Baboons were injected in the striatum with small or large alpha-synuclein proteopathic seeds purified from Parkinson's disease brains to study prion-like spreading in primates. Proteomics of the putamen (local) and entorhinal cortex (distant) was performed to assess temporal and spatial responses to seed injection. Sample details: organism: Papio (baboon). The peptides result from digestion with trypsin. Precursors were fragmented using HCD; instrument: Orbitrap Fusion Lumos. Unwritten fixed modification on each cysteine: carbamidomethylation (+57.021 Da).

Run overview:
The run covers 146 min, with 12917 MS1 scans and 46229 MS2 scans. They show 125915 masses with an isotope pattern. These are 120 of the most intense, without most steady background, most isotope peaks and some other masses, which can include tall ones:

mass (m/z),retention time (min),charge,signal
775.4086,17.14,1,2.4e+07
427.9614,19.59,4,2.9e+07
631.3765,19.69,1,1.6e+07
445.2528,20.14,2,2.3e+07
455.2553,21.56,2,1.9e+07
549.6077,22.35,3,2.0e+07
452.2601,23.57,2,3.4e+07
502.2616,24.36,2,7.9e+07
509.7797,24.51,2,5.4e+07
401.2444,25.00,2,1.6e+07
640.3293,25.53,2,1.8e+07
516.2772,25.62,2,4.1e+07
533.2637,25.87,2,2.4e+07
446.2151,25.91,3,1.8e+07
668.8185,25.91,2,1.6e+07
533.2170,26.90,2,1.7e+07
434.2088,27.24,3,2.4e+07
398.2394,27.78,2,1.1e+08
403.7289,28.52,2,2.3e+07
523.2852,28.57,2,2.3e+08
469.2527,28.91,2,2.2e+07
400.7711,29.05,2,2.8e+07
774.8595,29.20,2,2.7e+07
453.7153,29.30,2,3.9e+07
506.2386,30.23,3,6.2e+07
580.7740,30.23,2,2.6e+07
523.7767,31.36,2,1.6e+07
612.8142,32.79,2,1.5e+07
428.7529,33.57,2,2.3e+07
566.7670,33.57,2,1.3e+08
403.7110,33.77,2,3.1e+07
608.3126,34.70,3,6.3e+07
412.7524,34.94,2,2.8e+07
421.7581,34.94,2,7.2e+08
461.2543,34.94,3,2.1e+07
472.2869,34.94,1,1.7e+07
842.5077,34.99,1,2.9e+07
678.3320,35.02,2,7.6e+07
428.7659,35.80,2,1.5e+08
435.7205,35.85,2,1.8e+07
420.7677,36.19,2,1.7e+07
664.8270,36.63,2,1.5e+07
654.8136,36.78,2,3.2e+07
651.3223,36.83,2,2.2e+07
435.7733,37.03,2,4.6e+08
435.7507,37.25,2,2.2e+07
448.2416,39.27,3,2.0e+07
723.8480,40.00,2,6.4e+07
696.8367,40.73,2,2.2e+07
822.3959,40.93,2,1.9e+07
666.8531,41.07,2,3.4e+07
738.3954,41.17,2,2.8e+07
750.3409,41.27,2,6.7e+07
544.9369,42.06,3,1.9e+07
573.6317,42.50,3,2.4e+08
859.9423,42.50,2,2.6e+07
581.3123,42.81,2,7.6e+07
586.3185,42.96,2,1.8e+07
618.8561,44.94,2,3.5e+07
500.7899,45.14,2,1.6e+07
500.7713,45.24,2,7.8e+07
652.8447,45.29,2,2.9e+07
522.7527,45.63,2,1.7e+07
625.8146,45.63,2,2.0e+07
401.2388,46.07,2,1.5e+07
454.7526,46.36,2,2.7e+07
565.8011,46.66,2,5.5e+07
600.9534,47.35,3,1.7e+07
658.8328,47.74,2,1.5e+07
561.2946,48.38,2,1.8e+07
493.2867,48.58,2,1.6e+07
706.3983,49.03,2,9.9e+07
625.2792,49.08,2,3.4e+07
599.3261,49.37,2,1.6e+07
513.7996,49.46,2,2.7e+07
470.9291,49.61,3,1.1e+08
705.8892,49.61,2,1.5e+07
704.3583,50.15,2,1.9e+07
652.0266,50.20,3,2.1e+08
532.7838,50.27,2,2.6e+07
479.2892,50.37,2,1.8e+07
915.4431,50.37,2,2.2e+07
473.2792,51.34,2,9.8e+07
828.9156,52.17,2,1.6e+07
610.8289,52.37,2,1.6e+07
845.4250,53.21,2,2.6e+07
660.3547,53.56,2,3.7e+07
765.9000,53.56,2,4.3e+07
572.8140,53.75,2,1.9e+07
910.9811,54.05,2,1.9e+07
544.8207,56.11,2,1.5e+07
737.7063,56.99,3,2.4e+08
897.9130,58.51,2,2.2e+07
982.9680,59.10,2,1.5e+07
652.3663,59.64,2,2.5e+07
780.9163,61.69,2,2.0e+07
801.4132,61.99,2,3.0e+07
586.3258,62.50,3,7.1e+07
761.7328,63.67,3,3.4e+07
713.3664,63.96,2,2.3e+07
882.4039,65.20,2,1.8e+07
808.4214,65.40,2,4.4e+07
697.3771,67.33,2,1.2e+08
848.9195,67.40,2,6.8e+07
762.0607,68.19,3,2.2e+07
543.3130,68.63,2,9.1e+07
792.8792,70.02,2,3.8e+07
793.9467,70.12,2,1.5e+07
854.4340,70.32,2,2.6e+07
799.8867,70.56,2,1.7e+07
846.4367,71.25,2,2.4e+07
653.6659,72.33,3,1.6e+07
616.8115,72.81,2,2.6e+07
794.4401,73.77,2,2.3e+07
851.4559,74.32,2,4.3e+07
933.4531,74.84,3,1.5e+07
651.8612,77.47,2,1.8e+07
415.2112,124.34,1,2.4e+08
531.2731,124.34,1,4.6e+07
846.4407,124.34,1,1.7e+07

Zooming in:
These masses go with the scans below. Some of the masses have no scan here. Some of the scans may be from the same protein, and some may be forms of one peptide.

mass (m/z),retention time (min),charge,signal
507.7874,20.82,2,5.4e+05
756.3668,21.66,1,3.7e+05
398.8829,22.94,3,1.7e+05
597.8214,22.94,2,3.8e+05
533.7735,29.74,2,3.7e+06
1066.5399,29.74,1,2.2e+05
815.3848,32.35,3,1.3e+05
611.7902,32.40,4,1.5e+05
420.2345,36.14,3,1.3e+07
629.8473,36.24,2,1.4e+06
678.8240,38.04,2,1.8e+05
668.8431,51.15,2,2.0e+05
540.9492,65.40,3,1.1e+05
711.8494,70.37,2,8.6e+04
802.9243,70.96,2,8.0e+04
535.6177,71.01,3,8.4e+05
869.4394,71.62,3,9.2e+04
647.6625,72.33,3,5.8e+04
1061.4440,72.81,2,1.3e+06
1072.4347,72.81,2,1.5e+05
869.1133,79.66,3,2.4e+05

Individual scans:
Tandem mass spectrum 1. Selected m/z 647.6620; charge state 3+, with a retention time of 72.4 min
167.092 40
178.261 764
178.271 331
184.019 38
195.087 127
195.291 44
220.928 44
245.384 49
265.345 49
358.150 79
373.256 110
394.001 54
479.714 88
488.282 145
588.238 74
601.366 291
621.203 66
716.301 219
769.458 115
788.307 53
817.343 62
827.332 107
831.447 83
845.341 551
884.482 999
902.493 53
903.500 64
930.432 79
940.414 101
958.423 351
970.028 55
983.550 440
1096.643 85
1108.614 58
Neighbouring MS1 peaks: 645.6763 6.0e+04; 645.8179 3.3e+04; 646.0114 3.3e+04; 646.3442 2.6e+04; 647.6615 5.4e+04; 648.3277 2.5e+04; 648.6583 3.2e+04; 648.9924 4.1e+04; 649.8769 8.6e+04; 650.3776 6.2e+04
Annotation:
- 884.482: y8
- 845.341: b8
- 983.550: y9
- 958.423: b9
- 601.366: y5
- 716.301: b7
- 488.282: y4
- 195.087: b2
- 769.458: y7
- 373.256: y3
- 827.332: b8-H2O
- 940.414: b9-H2O
- 479.714: b9++
- 1096.643: y10
- 358.150: b3
- 930.432: a9
- 588.238: b5
- 817.343: a8
- 167.092: a2
Top hit: GHYTEGAELVDS(-h2o)VLDVVR (fair, 80%); GHYTEGAELVD(-h2o)SVLDVVR (speculative, 10%)
From: Tubulin beta chain (TUBB4B, A0A2I3LVF9, Papio anubis)

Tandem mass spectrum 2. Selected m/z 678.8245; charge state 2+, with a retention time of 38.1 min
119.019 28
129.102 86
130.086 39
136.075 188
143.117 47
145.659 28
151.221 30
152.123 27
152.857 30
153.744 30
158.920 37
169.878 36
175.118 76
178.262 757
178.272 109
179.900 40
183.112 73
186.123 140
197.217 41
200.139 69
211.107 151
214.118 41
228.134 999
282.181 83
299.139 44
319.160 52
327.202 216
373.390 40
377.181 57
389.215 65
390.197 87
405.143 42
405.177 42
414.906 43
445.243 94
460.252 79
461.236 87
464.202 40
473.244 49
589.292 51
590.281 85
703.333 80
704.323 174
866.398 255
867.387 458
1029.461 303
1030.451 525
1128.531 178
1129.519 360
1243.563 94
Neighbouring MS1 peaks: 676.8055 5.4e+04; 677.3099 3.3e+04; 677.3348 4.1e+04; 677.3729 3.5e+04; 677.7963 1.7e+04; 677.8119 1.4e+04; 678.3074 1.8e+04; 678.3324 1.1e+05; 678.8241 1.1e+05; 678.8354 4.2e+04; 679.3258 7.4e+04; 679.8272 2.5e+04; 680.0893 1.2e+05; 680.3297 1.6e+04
Annotation:
- 228.134: b2
- 1030.451: y9
- 867.387: y8
- 1129.519: y10
- 327.202: b3
- 136.075: immonium Y
- 704.323: y7
- 211.107: b2-NH3
- 186.123: y2-H2O
- 1243.563: y11
- 461.236: y5
- 390.197: y4
- 129.102: y1-H2O
- 590.281: y6
- 200.139: a2
- 377.181: internal-NVY
- 473.244: b4-NH3
- 214.118: internal-NV
- 130.086: y1-NH3
Top hit: INVYYNEAT(fo)GGK (good, 85%); another sequence or form (speculative, 15%)
From: Tubulin beta chain (TUBB4B, A0A2I3LVF9, Papio anubis)

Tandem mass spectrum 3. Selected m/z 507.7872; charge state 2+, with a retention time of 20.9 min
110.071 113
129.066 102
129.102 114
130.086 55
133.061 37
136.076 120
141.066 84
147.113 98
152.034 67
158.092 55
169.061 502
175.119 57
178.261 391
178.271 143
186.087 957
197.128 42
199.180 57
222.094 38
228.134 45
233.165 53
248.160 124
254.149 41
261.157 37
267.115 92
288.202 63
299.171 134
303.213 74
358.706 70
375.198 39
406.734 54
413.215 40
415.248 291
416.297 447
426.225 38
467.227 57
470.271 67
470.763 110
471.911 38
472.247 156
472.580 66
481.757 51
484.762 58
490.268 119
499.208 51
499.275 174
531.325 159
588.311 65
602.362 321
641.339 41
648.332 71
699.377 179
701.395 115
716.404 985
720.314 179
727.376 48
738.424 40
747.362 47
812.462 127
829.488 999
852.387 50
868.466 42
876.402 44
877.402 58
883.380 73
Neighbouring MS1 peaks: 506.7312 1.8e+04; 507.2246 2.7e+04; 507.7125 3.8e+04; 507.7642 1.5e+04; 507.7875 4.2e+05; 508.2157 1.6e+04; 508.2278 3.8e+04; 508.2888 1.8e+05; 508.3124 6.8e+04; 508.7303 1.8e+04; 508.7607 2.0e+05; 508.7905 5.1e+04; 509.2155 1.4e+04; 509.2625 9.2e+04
Annotation:
- 829.488: y7
- 716.404: y6
- 186.087: b2
- 169.061: b2-NH3
- 416.297: y3
- 602.362: y5
- 415.248: y7++
- 699.377: y6-NH3
- 499.275: precursor-NH3++
- 531.325: y4
- 299.171: b3
- 812.462: y7-NH3
- 129.102: y1-H2O
- 470.763: y8-NH3++
- 147.113: y1
- 303.213: y2
- 358.706: y6++
- 470.271: y8-H2O++
- 467.227: b5-NH3
- 130.086: y1-NH3
- 158.092: a2
- 406.734: y7-NH3++
- 228.134: internal-LN
- 868.466: b8
- 413.215: b4
- 426.225: b8-NH3++
Top hit: GQLNADLRK (firm, 99%)
From: Tubulin beta chain (TUBB4B, A0A2I3LVF9, Papio anubis)

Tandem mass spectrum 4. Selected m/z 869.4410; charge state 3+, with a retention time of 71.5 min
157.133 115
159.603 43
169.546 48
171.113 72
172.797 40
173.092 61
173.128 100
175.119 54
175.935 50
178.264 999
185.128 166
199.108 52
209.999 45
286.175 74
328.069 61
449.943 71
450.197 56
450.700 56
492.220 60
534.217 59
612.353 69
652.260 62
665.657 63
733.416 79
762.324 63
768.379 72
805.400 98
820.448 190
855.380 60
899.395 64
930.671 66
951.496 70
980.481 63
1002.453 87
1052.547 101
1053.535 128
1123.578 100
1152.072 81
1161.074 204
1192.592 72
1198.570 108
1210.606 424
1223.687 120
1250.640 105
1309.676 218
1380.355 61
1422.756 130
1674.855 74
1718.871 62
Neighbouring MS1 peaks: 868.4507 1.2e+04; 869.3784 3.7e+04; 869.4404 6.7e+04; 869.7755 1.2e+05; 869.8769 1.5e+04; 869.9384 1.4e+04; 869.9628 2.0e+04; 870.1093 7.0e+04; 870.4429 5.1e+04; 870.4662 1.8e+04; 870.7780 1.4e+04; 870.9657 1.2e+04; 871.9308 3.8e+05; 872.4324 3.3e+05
Annotation:
- 1210.606: y12
- 1309.676: y13
- 1161.074: y22++
- 820.448: y8
- 185.128: b2
- 1422.756: y14
- 157.133: a2
- 1052.547: y10
- 1123.578: y11
- 1152.072: y22-H2O++
- 733.416: y7
- 286.175: b3
- 1674.855: y16
- 1192.592: y12-H2O
- 171.113: internal-TP-CO
- 951.496: y9
- 980.481: y19++
- 173.092: internal-AT
- 534.217: internal-PTYGD
- 175.119: y1
- 199.108: internal-TP
Top hit: LATPTYGDLN(deam)HLVSATMSGVTTSLR (good, 90%)
From: a variant or close relative of Tubulin beta chain (TUBB4B, A0A2I3LVF9, Papio anubis)

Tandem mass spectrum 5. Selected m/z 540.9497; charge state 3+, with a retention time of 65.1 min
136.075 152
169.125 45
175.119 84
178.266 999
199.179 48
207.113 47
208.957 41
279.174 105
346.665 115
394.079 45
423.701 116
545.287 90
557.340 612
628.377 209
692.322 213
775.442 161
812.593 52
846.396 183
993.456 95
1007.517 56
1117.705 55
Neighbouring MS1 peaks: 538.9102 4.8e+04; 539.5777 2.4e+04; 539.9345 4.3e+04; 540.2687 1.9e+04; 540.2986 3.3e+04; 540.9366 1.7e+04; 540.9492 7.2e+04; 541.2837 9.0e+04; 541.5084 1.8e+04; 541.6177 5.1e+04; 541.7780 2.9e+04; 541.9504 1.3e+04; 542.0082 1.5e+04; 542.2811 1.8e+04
Annotation:
- 557.340: y5
- 692.322: b5
- 628.377: y6
- 846.396: b7
- 775.442: y7
- 423.701: b7++
- 346.665: b5++
- 279.174: y5++
- 993.456: b8
- 545.287: b4
- 175.119: y1
Top hit: LHFFM(ox)PGFAPLTAR (good, 90%)
From: a variant or close relative of Tubulin beta chain (TUBB4B, A0A2I3LVF9, Papio anubis)

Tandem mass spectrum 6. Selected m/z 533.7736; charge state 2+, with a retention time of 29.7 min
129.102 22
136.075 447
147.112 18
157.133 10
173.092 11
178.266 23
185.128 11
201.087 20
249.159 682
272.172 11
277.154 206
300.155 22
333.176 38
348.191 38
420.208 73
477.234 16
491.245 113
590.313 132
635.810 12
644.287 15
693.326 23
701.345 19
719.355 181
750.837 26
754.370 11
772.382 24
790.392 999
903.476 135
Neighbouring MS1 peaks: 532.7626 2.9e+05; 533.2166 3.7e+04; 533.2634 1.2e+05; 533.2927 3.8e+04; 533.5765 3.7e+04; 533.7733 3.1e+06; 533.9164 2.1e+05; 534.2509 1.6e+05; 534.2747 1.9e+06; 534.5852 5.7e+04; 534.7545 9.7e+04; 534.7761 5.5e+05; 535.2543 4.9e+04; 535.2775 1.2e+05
Annotation:
- 790.392: y8
- 249.159: a2
- 136.075: immonium Y
- 277.154: b2
- 719.355: y7
- 903.476: y9
- 590.313: y6
- 491.245: y5
- 420.208: y4
- 348.191: b3
- 333.176: y3
- 772.382: y8-H2O
- 300.155: internal-AEV
- 129.102: y1-H2O
- 201.087: internal-AE
- 701.345: y7-H2O
- 147.112: y1
- 477.234: b4
- 173.092: internal-AE-CO
- 185.128: internal-LA
- 157.133: internal-LA-CO
Top hit: YLAEVASGEK (firm, 99%)
From: Tyrosine 3-monooxygenase/tryptophan 5-monooxygenase activation protein eta (YWHAH, A9CB38, Papio anubis)

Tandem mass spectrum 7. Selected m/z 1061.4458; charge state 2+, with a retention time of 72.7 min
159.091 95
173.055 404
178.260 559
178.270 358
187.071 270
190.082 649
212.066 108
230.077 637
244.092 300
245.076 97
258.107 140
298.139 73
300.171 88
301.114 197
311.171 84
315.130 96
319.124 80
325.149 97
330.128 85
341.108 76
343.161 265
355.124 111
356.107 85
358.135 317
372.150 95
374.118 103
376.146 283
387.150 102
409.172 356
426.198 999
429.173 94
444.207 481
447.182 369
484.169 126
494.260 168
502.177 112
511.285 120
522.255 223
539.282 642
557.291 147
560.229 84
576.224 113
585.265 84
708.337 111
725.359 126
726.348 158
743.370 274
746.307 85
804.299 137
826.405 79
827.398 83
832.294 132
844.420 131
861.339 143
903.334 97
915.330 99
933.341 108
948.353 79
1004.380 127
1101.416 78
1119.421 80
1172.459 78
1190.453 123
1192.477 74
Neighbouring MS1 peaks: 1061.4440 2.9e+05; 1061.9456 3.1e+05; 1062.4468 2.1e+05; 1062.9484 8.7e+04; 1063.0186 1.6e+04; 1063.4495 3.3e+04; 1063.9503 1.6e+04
Annotation:
- 426.198: b4-H2O
- 190.082: y2
- 539.282: b5-H2O
- 230.077: b2
- 444.207: b4
- 173.055: y2-NH3
- 447.182: y5
- 358.135: y4-H2O
- 244.092: internal-DQ
- 376.146: y4
- 743.370: b6
- 187.071: internal-GE
- 343.161: b3
- 301.114: y3-H2O
- 726.348: b6-NH3
- 557.291: b5
- 258.107: internal-EAG
- 844.420: b7
- 725.359: b6-H2O
- 576.224: y6
- 502.177: internal-QDEE
- 212.066: b2-H2O
- 374.118: internal-DEE
- 387.150: internal-EEAG
- 325.149: b3-H2O
- 245.076: internal-DE
- 315.130: internal-AGEG
- 159.091: immonium W
- 372.150: internal-DQQ
- 429.173: y5-H2O
- 300.171: internal-LW
- 356.107: internal-DEE-H2O
- 330.128: internal-EEA
- 827.398: b7-NH3
- 319.124: y3
- 948.353: y9
- 826.405: b7-H2O
Top hit: DNLTLWTSDQQDEEAGEGN (firm, 99%)
From: Tyrosine 3-monooxygenase/tryptophan 5-monooxygenase activation protein eta (YWHAH, A9CB38, Papio anubis)

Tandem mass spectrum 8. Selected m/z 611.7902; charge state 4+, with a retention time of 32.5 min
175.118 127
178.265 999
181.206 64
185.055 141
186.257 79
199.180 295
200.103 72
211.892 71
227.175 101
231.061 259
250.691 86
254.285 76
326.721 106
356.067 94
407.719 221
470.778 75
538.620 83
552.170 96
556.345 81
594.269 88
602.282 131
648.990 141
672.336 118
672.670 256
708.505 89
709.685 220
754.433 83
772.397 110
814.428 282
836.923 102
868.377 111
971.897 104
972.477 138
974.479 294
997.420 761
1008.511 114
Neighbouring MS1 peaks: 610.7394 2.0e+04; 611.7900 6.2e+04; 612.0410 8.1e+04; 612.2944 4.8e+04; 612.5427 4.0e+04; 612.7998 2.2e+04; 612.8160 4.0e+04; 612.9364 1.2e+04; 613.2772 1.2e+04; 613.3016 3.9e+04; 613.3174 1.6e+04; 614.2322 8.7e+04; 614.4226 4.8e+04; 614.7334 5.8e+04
Annotation:
- 814.428: y8
- 231.061: b2
- 672.670: y20+++ 13C
- 407.719: y8++
- 972.477: y19++
- 672.336: y20+++
- 772.397: y15++
- 836.923: y16++
Top hit: DDAQAAEAEASKKDEAPVADGVEK (good, 90%)
From: Neuromodulin (GAP43, A0A8I5N5I7, Papio anubis)

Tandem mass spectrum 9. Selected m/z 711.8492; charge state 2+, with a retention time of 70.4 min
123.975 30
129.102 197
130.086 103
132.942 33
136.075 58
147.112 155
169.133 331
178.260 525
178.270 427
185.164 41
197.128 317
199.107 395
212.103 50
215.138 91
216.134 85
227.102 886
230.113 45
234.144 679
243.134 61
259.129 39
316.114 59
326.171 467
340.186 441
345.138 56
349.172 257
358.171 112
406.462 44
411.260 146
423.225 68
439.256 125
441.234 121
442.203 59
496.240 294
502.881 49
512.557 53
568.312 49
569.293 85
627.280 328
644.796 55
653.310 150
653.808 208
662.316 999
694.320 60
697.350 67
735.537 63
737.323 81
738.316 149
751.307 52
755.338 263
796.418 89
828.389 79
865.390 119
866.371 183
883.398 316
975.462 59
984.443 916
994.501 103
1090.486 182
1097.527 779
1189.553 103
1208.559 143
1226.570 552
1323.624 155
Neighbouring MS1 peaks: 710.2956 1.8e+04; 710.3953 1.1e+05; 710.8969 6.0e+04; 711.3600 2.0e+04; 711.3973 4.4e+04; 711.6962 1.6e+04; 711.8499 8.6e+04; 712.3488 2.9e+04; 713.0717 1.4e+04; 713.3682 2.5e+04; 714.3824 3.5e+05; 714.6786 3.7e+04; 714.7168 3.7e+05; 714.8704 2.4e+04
Annotation:
- 662.316: y11++
- 984.443: y8
- 227.102: internal-PE
- 1097.527: y9
- 234.144: y2
- 1226.570: y10
- 326.171: b3
- 340.186: internal-PEL
- 199.107: internal-PE-CO
- 169.133: a2
- 627.280: y5
- 197.128: b2
- 883.398: y7
- 496.240: y4
- 755.338: y6
- 349.172: y3
- 653.808: y11-NH3++
- 129.102: y1-H2O
- 866.371: y7-NH3
- 1323.624: y11
- 147.112: y1
- 653.310: y11-H2O++
- 738.316: y6-NH3
- 411.260: a4
- 1208.559: y10-H2O
- 439.256: b4
- 441.234: internal-PELT
- 865.390: y7-H2O
- 358.171: internal-TQQ
- 130.086: y1-NH3
- 1189.553: b10
- 215.138: internal-LT
- 796.418: b7
- 569.293: internal-PELTQ
- 216.134: y2-H2O
- 737.323: y6-H2O
- 697.350: internal-PELTQQ
- 243.134: internal-EL
- 442.203: y7++
- 212.103: internal-TQ-H2O
- 230.113: internal-TQ
Top hit: VPELTQQMFDSK (firm, 99%)
From: a variant or close relative of Tubulin beta chain (TUBB4B, A0A2I3LVF9, Papio anubis)

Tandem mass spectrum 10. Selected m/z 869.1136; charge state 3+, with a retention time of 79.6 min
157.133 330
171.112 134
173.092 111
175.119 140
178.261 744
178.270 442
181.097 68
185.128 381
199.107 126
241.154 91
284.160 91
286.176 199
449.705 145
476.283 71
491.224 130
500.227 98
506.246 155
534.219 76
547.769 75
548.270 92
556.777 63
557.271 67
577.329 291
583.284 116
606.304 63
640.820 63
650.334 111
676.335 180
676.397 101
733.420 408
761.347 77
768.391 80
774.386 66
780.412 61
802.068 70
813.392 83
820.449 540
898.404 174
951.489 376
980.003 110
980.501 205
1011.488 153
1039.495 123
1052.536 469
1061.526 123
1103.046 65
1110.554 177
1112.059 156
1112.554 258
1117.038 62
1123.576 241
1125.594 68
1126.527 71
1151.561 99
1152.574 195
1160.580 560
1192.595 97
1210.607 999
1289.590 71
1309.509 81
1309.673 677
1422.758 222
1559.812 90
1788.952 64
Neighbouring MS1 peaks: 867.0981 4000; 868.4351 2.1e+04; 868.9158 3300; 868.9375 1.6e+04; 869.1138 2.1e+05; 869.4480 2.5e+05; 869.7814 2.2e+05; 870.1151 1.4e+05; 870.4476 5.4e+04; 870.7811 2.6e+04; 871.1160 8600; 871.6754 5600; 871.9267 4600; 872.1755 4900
Against scan 4, the neutral mass is about 0.98 Da lighter. The peaks in common include that scan's y7, y8, y9, y10, y11, y12, y13 and y14. Moved by the same mass, divided by the ion's charge: scan 4's y19++ to 980.003, y22++ to 1160.580.
Annotation:
- 1210.607: y12
- 1309.673: y13
- 1160.580: y22++
- 820.449: y8
- 1052.536: y10
- 733.420: y7
- 185.128: b2
- 951.489: y9
- 157.133: a2
- 577.329: y5
- 1112.554: y21++ 13C
- 1123.576: y11
- 1422.758: y14
- 980.501: y19++ 13C
- 286.176: b3
- 1112.059: y21++
- 175.119: y1
- 171.112: internal-TP-CO
- 199.107: internal-TP
- 1061.526: y20++
- 583.284: b11-H2O++
- 173.092: internal-AT
- 980.003: y19++
- 676.397: y6
- 1192.595: y12-H2O
- 1559.812: y15
- 768.391: b15-H2O++
- 534.219: internal-PTYGD
- 476.283: y4
- 181.097: internal-TP-H2O
- 1103.046: y21-H2O++
- 780.412: y15++
Top hit: LATPTYGDLNHLVSATMSGVTTSLR (firm, 99%)
From: a variant or close relative of Tubulin beta chain (TUBB4B, A0A2I3LVF9, Papio anubis)
Probably mixed in: STLINSLFLTDLYSPEYPGPSHR (3+), giving y6 650.334, y9 1039.495, y10 1126.527, y11 1289.590

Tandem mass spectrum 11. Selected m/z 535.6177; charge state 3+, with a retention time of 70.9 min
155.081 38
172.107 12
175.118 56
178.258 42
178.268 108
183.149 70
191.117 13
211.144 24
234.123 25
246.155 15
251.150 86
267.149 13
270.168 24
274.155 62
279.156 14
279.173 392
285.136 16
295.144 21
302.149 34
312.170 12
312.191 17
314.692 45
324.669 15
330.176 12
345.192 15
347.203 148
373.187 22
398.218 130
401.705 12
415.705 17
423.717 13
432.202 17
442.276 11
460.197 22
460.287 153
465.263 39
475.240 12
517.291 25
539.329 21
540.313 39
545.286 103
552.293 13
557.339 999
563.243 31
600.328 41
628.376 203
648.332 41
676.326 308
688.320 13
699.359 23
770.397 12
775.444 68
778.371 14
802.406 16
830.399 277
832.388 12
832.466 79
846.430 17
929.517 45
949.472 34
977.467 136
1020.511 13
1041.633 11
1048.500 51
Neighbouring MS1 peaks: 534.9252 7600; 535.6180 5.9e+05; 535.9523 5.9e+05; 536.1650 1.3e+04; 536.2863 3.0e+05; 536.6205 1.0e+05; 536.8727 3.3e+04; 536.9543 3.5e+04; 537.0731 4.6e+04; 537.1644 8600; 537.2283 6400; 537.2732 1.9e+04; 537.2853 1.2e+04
Relative to scan 5, the neutral mass is about 16.00 Da lighter. Shared peaks include scan 5's b4, y1, y5, y5++, y6 and y7. Moved by the same mass, divided by the ion's charge: that scan's b5 to 676.326, b7 to 830.399, b7++ to 415.705, b8 to 977.467.
Annotation:
- 557.339: y5
- 279.173: y5++
- 676.326: b5
- 830.399: b7
- 628.376: y6
- 460.287: y4
- 347.203: y3
- 977.467: b8
- 398.218: b3
- 545.286: b4
- 251.150: b2
- 832.466: y8
- 183.149: internal-PL-CO
- 775.444: y7
- 175.118: y1
- 1048.500: b9
- 929.517: y9
- 314.692: y6++
- 648.332: a5
- 540.313: y5-NH3
- 465.263: y9++
- 155.081: internal-PG
- 949.472: a8
- 302.149: internal-PGF
- 563.243: internal-HFFM
- 517.291: a4
- 270.168: y5-H2O++
- 211.144: internal-PL
- 373.187: internal-PGFA
- 295.144: internal-FF
- 539.329: y5-H2O
- 312.191: internal-PLT
- 415.705: b7++
- 432.202: internal-HFF
- 285.136: internal-HF
- 802.406: a7
- 246.155: y2
- 267.149: internal-FF-CO
- 1020.511: a9
- 330.176: y3-NH3
- 442.276: y4-H2O
Top hit: LHFFMPGFAPLTAR (firm, 99%)
From: a variant or close relative of Tubulin beta chain (TUBB4B, A0A2I3LVF9, Papio anubis)

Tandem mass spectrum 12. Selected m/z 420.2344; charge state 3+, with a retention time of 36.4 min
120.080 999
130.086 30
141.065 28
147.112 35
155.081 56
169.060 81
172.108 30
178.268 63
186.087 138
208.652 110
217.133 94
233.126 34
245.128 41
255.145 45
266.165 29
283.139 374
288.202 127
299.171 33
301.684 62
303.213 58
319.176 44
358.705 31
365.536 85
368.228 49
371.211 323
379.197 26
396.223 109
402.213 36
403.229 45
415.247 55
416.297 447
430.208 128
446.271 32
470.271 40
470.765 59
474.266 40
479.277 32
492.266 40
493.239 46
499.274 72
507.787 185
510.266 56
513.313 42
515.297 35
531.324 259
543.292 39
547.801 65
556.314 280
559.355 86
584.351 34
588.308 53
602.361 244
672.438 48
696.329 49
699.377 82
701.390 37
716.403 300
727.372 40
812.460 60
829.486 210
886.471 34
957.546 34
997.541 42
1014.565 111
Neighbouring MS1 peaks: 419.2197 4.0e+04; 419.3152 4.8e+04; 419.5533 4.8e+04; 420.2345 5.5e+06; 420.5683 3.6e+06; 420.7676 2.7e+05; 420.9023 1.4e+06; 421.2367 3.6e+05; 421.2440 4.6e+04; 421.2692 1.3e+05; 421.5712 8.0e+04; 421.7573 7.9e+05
Compared with scan 3, the neutral mass is about 244.12 Da heavier. The peaks in common include that scan's y2, y3, y4, y5, y6, y6++, y7 and y7++. Shifted by that mass: scan 3's b2 to 430.208 (b4 here), b3 to 543.292 (b5 here).
Annotation:
- 120.080: immonium F
- 416.297: y3
- 283.139: internal-PGQ
- 371.211: y10+++
- 716.403: y6
- 556.314: y10++
- 531.324: y4
- 602.361: y5
- 829.486: y7
- 507.787: y9++
- 186.087: internal-GQ
- 430.208: b4
- 1014.565: y9
- 208.652: y3++
- 396.223: internal-PGQL
- 217.133: a2
- 699.377: y6-NH3
- 499.274: y9-NH3++
- 301.684: y5++
- 812.460: y7-NH3
- 470.765: y8-NH3++
- 303.213: y2
- 510.266: internal-PGQLN
- 155.081: internal-PG
- 415.247: y7++
- 997.541: y9-NH3
- 513.313: y4-H2O
- 245.128: b2
- 470.271: y8-H2O++
- 543.292: b5
- 402.213: a4
- 147.112: y1
- 515.297: a5
- 584.351: y5-H2O
- 957.546: y8
- 299.171: internal-GQL
- 479.277: y8++
- 358.705: y6++
- 130.086: y1-NH3
- 266.165: y4++
Top hit: FPGQLNADLRK (firm, 99%)
From: Tubulin beta chain (TUBB4B, A0A2I3LVF9, Papio anubis)

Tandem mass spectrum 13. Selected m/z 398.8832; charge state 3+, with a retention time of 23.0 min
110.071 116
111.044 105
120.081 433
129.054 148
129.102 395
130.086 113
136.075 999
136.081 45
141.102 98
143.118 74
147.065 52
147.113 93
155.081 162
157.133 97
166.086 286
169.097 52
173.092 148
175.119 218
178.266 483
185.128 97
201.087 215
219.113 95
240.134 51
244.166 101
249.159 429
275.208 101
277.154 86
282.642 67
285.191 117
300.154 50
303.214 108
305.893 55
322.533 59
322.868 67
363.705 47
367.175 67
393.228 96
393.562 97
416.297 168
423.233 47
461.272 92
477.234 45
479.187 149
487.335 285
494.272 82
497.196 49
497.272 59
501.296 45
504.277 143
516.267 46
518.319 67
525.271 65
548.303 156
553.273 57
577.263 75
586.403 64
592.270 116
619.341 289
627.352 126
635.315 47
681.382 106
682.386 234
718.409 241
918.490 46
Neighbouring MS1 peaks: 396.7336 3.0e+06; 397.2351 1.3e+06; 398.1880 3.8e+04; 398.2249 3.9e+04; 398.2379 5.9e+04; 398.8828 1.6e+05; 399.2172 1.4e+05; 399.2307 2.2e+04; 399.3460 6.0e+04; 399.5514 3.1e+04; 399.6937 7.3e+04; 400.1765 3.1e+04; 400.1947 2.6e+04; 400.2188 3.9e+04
Relative to scan 6, the neutral mass is about 128.10 Da heavier. Recurring here: scan 6's b2, b4 and y1. Moved by the same mass: scan 6's y3 to 461.272 (y4 here), y4 to 548.303 (y5 here), y5 to 619.341 (y6 here), y6 to 718.409 (y7 here), y8 to 918.490 (y9 here).
Annotation:
- 136.075: immonium Y
- 249.159: a2
- 129.102: y1-H2O
- 619.341: y6
- 718.409: y7
- 548.303: y5
- 130.086: y1-NH3
- 275.208: y2
- 147.113: y1
- 461.272: y4
- 277.154: b2
- 300.154: internal-AEV
- 918.490: y9
- 477.234: b4
Top hit: YLAEVASGEKK (firm, 99%)
From: Tyrosine 3-monooxygenase/tryptophan 5-monooxygenase activation protein eta (YWHAH, A9CB38, Papio anubis)

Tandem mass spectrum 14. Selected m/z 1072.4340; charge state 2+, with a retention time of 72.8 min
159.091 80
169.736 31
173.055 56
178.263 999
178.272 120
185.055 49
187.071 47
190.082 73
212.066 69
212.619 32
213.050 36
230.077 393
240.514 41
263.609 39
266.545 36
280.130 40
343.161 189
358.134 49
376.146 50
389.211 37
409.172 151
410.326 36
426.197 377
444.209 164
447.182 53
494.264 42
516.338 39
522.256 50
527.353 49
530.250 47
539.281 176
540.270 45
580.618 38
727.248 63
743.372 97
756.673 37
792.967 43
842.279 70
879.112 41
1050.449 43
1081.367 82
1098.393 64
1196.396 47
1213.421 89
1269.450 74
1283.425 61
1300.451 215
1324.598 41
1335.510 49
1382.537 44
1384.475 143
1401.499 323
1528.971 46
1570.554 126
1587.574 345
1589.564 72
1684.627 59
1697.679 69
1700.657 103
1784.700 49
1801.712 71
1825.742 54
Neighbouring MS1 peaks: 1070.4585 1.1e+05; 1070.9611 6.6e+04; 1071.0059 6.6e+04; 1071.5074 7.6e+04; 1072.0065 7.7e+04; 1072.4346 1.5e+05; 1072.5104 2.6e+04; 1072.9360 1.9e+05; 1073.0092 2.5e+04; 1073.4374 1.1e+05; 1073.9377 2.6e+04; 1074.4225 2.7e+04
Against scan 7, this peptide measures about 21.98 Da heavier. The peaks in common include scan 7's b2, b3, b4, b6, y2, y4 and y5.
Annotation:
- 230.077: b2
- 426.197: b4-H2O
- 1587.574: y14
- 1401.499: y13
- 1300.451: y12
- 343.161: b3
- 539.281: b5-H2O
- 444.209: b4
- 1384.475: y13-NH3
- 1570.554: y14-NH3
- 1700.657: y15
- 743.372: b6
- 1213.421: y11
- 1081.367: y10-NH3
- 159.091: immonium W
- 190.082: y2
- 1801.712: y16
- 842.279: y8
- 1697.679: b14
- 212.066: b2-H2O
- 1098.393: y10
- 727.248: y7
- 1283.425: y12-NH3
- 173.055: y2-NH3
- 1825.742: b16
- 447.182: y5
- 376.146: y4
- 358.134: y4-H2O
- 1196.396: y11-NH3
- 187.071: internal-GE
- 540.270: b5-NH3
- 213.050: b2-NH3
Top hit: DNLTLWTSDQQDEEAGEGN with a sodium ion in place of a proton (+21.982 Da); the site is not settled (good, 90%)
From: Tyrosine 3-monooxygenase/tryptophan 5-monooxygenase activation protein eta (YWHAH, A9CB38, Papio anubis)

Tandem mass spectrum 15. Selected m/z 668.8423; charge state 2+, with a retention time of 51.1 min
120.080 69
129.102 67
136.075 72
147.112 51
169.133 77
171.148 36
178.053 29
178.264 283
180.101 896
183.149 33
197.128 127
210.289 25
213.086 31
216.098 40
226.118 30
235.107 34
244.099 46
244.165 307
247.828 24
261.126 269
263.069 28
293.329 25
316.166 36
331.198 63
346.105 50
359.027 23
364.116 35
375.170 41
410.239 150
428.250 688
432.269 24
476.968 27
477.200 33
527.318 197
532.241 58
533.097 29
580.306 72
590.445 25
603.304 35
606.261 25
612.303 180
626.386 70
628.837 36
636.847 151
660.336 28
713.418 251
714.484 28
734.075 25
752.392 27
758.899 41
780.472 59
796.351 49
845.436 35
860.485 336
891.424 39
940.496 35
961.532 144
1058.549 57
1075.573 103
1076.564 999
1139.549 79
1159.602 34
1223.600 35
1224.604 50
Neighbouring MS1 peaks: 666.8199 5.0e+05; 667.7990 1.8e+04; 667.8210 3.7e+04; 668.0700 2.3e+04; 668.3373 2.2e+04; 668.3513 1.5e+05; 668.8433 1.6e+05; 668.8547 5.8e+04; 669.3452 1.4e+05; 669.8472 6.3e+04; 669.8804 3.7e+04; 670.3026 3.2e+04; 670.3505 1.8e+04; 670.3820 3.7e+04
Annotation:
- 1076.564: y10
- 428.250: y4
- 860.485: y8
- 244.165: y2
- 261.126: b2
- 713.418: y7
- 527.318: y5
- 612.303: y11++
- 636.847: precursor-CH4SO++
- 410.239: y4-H2O
- 961.532: y9
- 197.128: b2-CH4SO
- 580.306: y11-CH4SO++
- 626.386: y6
- 120.080: immonium F
- 129.102: y1-H2O
- 331.198: y3
- 1058.549: y10-H2O
- 147.112: y1
- 346.105: internal-M(ox)N(deam)T-H2O
- 1224.604: y11 13C
- 891.424: b8-H2O
- 845.436: b8-CH4SO
- 1223.600: y11
- 364.116: internal-M(ox)N(deam)T
- 235.107: internal-FS
- 1159.602: y11-CH4SO
- 477.200: b4
- 660.336: precursor-NH3++
- 263.069: internal-M(ox)N(deam)
- 606.261: b5-H2O
Top hit: IM(ox)N(deam)TFSVVPSPK (firm, 99%)
From: Tubulin beta chain (TUBB4B, A0A2I3LVF9, Papio anubis)

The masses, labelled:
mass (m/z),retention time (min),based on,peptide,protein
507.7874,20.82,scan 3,GQLNADLRK,TUBB4B
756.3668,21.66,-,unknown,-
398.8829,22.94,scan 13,YLAEVASGEKK,YWHAH
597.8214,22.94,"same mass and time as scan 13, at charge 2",YLAEVASGEKK,YWHAH
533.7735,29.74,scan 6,YLAEVASGEK,YWHAH
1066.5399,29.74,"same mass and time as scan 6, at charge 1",YLAEVASGEK,YWHAH
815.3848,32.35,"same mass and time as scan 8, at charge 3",DDAQAAEAEASKKDEAPVADGVEK,GAP43
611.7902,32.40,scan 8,DDAQAAEAEASKKDEAPVADGVEK,GAP43
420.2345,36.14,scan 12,FPGQLNADLRK,TUBB4B
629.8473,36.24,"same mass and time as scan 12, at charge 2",FPGQLNADLRK,TUBB4B
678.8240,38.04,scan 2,INVYYNEAT(fo)GGK,TUBB4B
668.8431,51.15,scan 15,IM(ox)N(deam)TFSVVPSPK,TUBB4B
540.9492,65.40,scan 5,LHFFM(ox)PGFAPLTAR,a variant or close relative of TUBB4B
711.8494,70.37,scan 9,VPELTQQMFDSK,a variant or close relative of TUBB4B
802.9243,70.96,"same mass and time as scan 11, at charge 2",LHFFMPGFAPLTAR,a variant or close relative of TUBB4B
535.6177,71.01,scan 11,LHFFMPGFAPLTAR,a variant or close relative of TUBB4B
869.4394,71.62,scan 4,LATPTYGDLN(deam)HLVSATMSGVTTSLR,a variant or close relative of TUBB4B
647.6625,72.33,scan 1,GHYTEGAELVDS(-h2o)VLDVVR (site uncertain),TUBB4B
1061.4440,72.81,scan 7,DNLTLWTSDQQDEEAGEGN,YWHAH
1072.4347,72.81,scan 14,"DNLTLWTSDQQDEEAGEGN plus a sodium ion in place of a proton (+21.982 Da), site not determined",YWHAH
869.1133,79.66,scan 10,LATPTYGDLNHLVSATMSGVTTSLR,a variant or close relative of TUBB4B

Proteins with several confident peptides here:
- Scans 1, 2, 3, 4, 5, 9, 10, 11, 12 and 15: 8 peptides of Tubulin beta chain (TUBB4B, A0A2I3LVF9, Papio anubis) or of its close relatives.
- Scans 6, 7, 13 and 14: 3 peptides of Tyrosine 3-monooxygenase/tryptophan 5-monooxygenase activation protein eta (YWHAH, A9CB38, Papio anubis). These scans cover residues 133-143 and 228-246 of its 246 residues.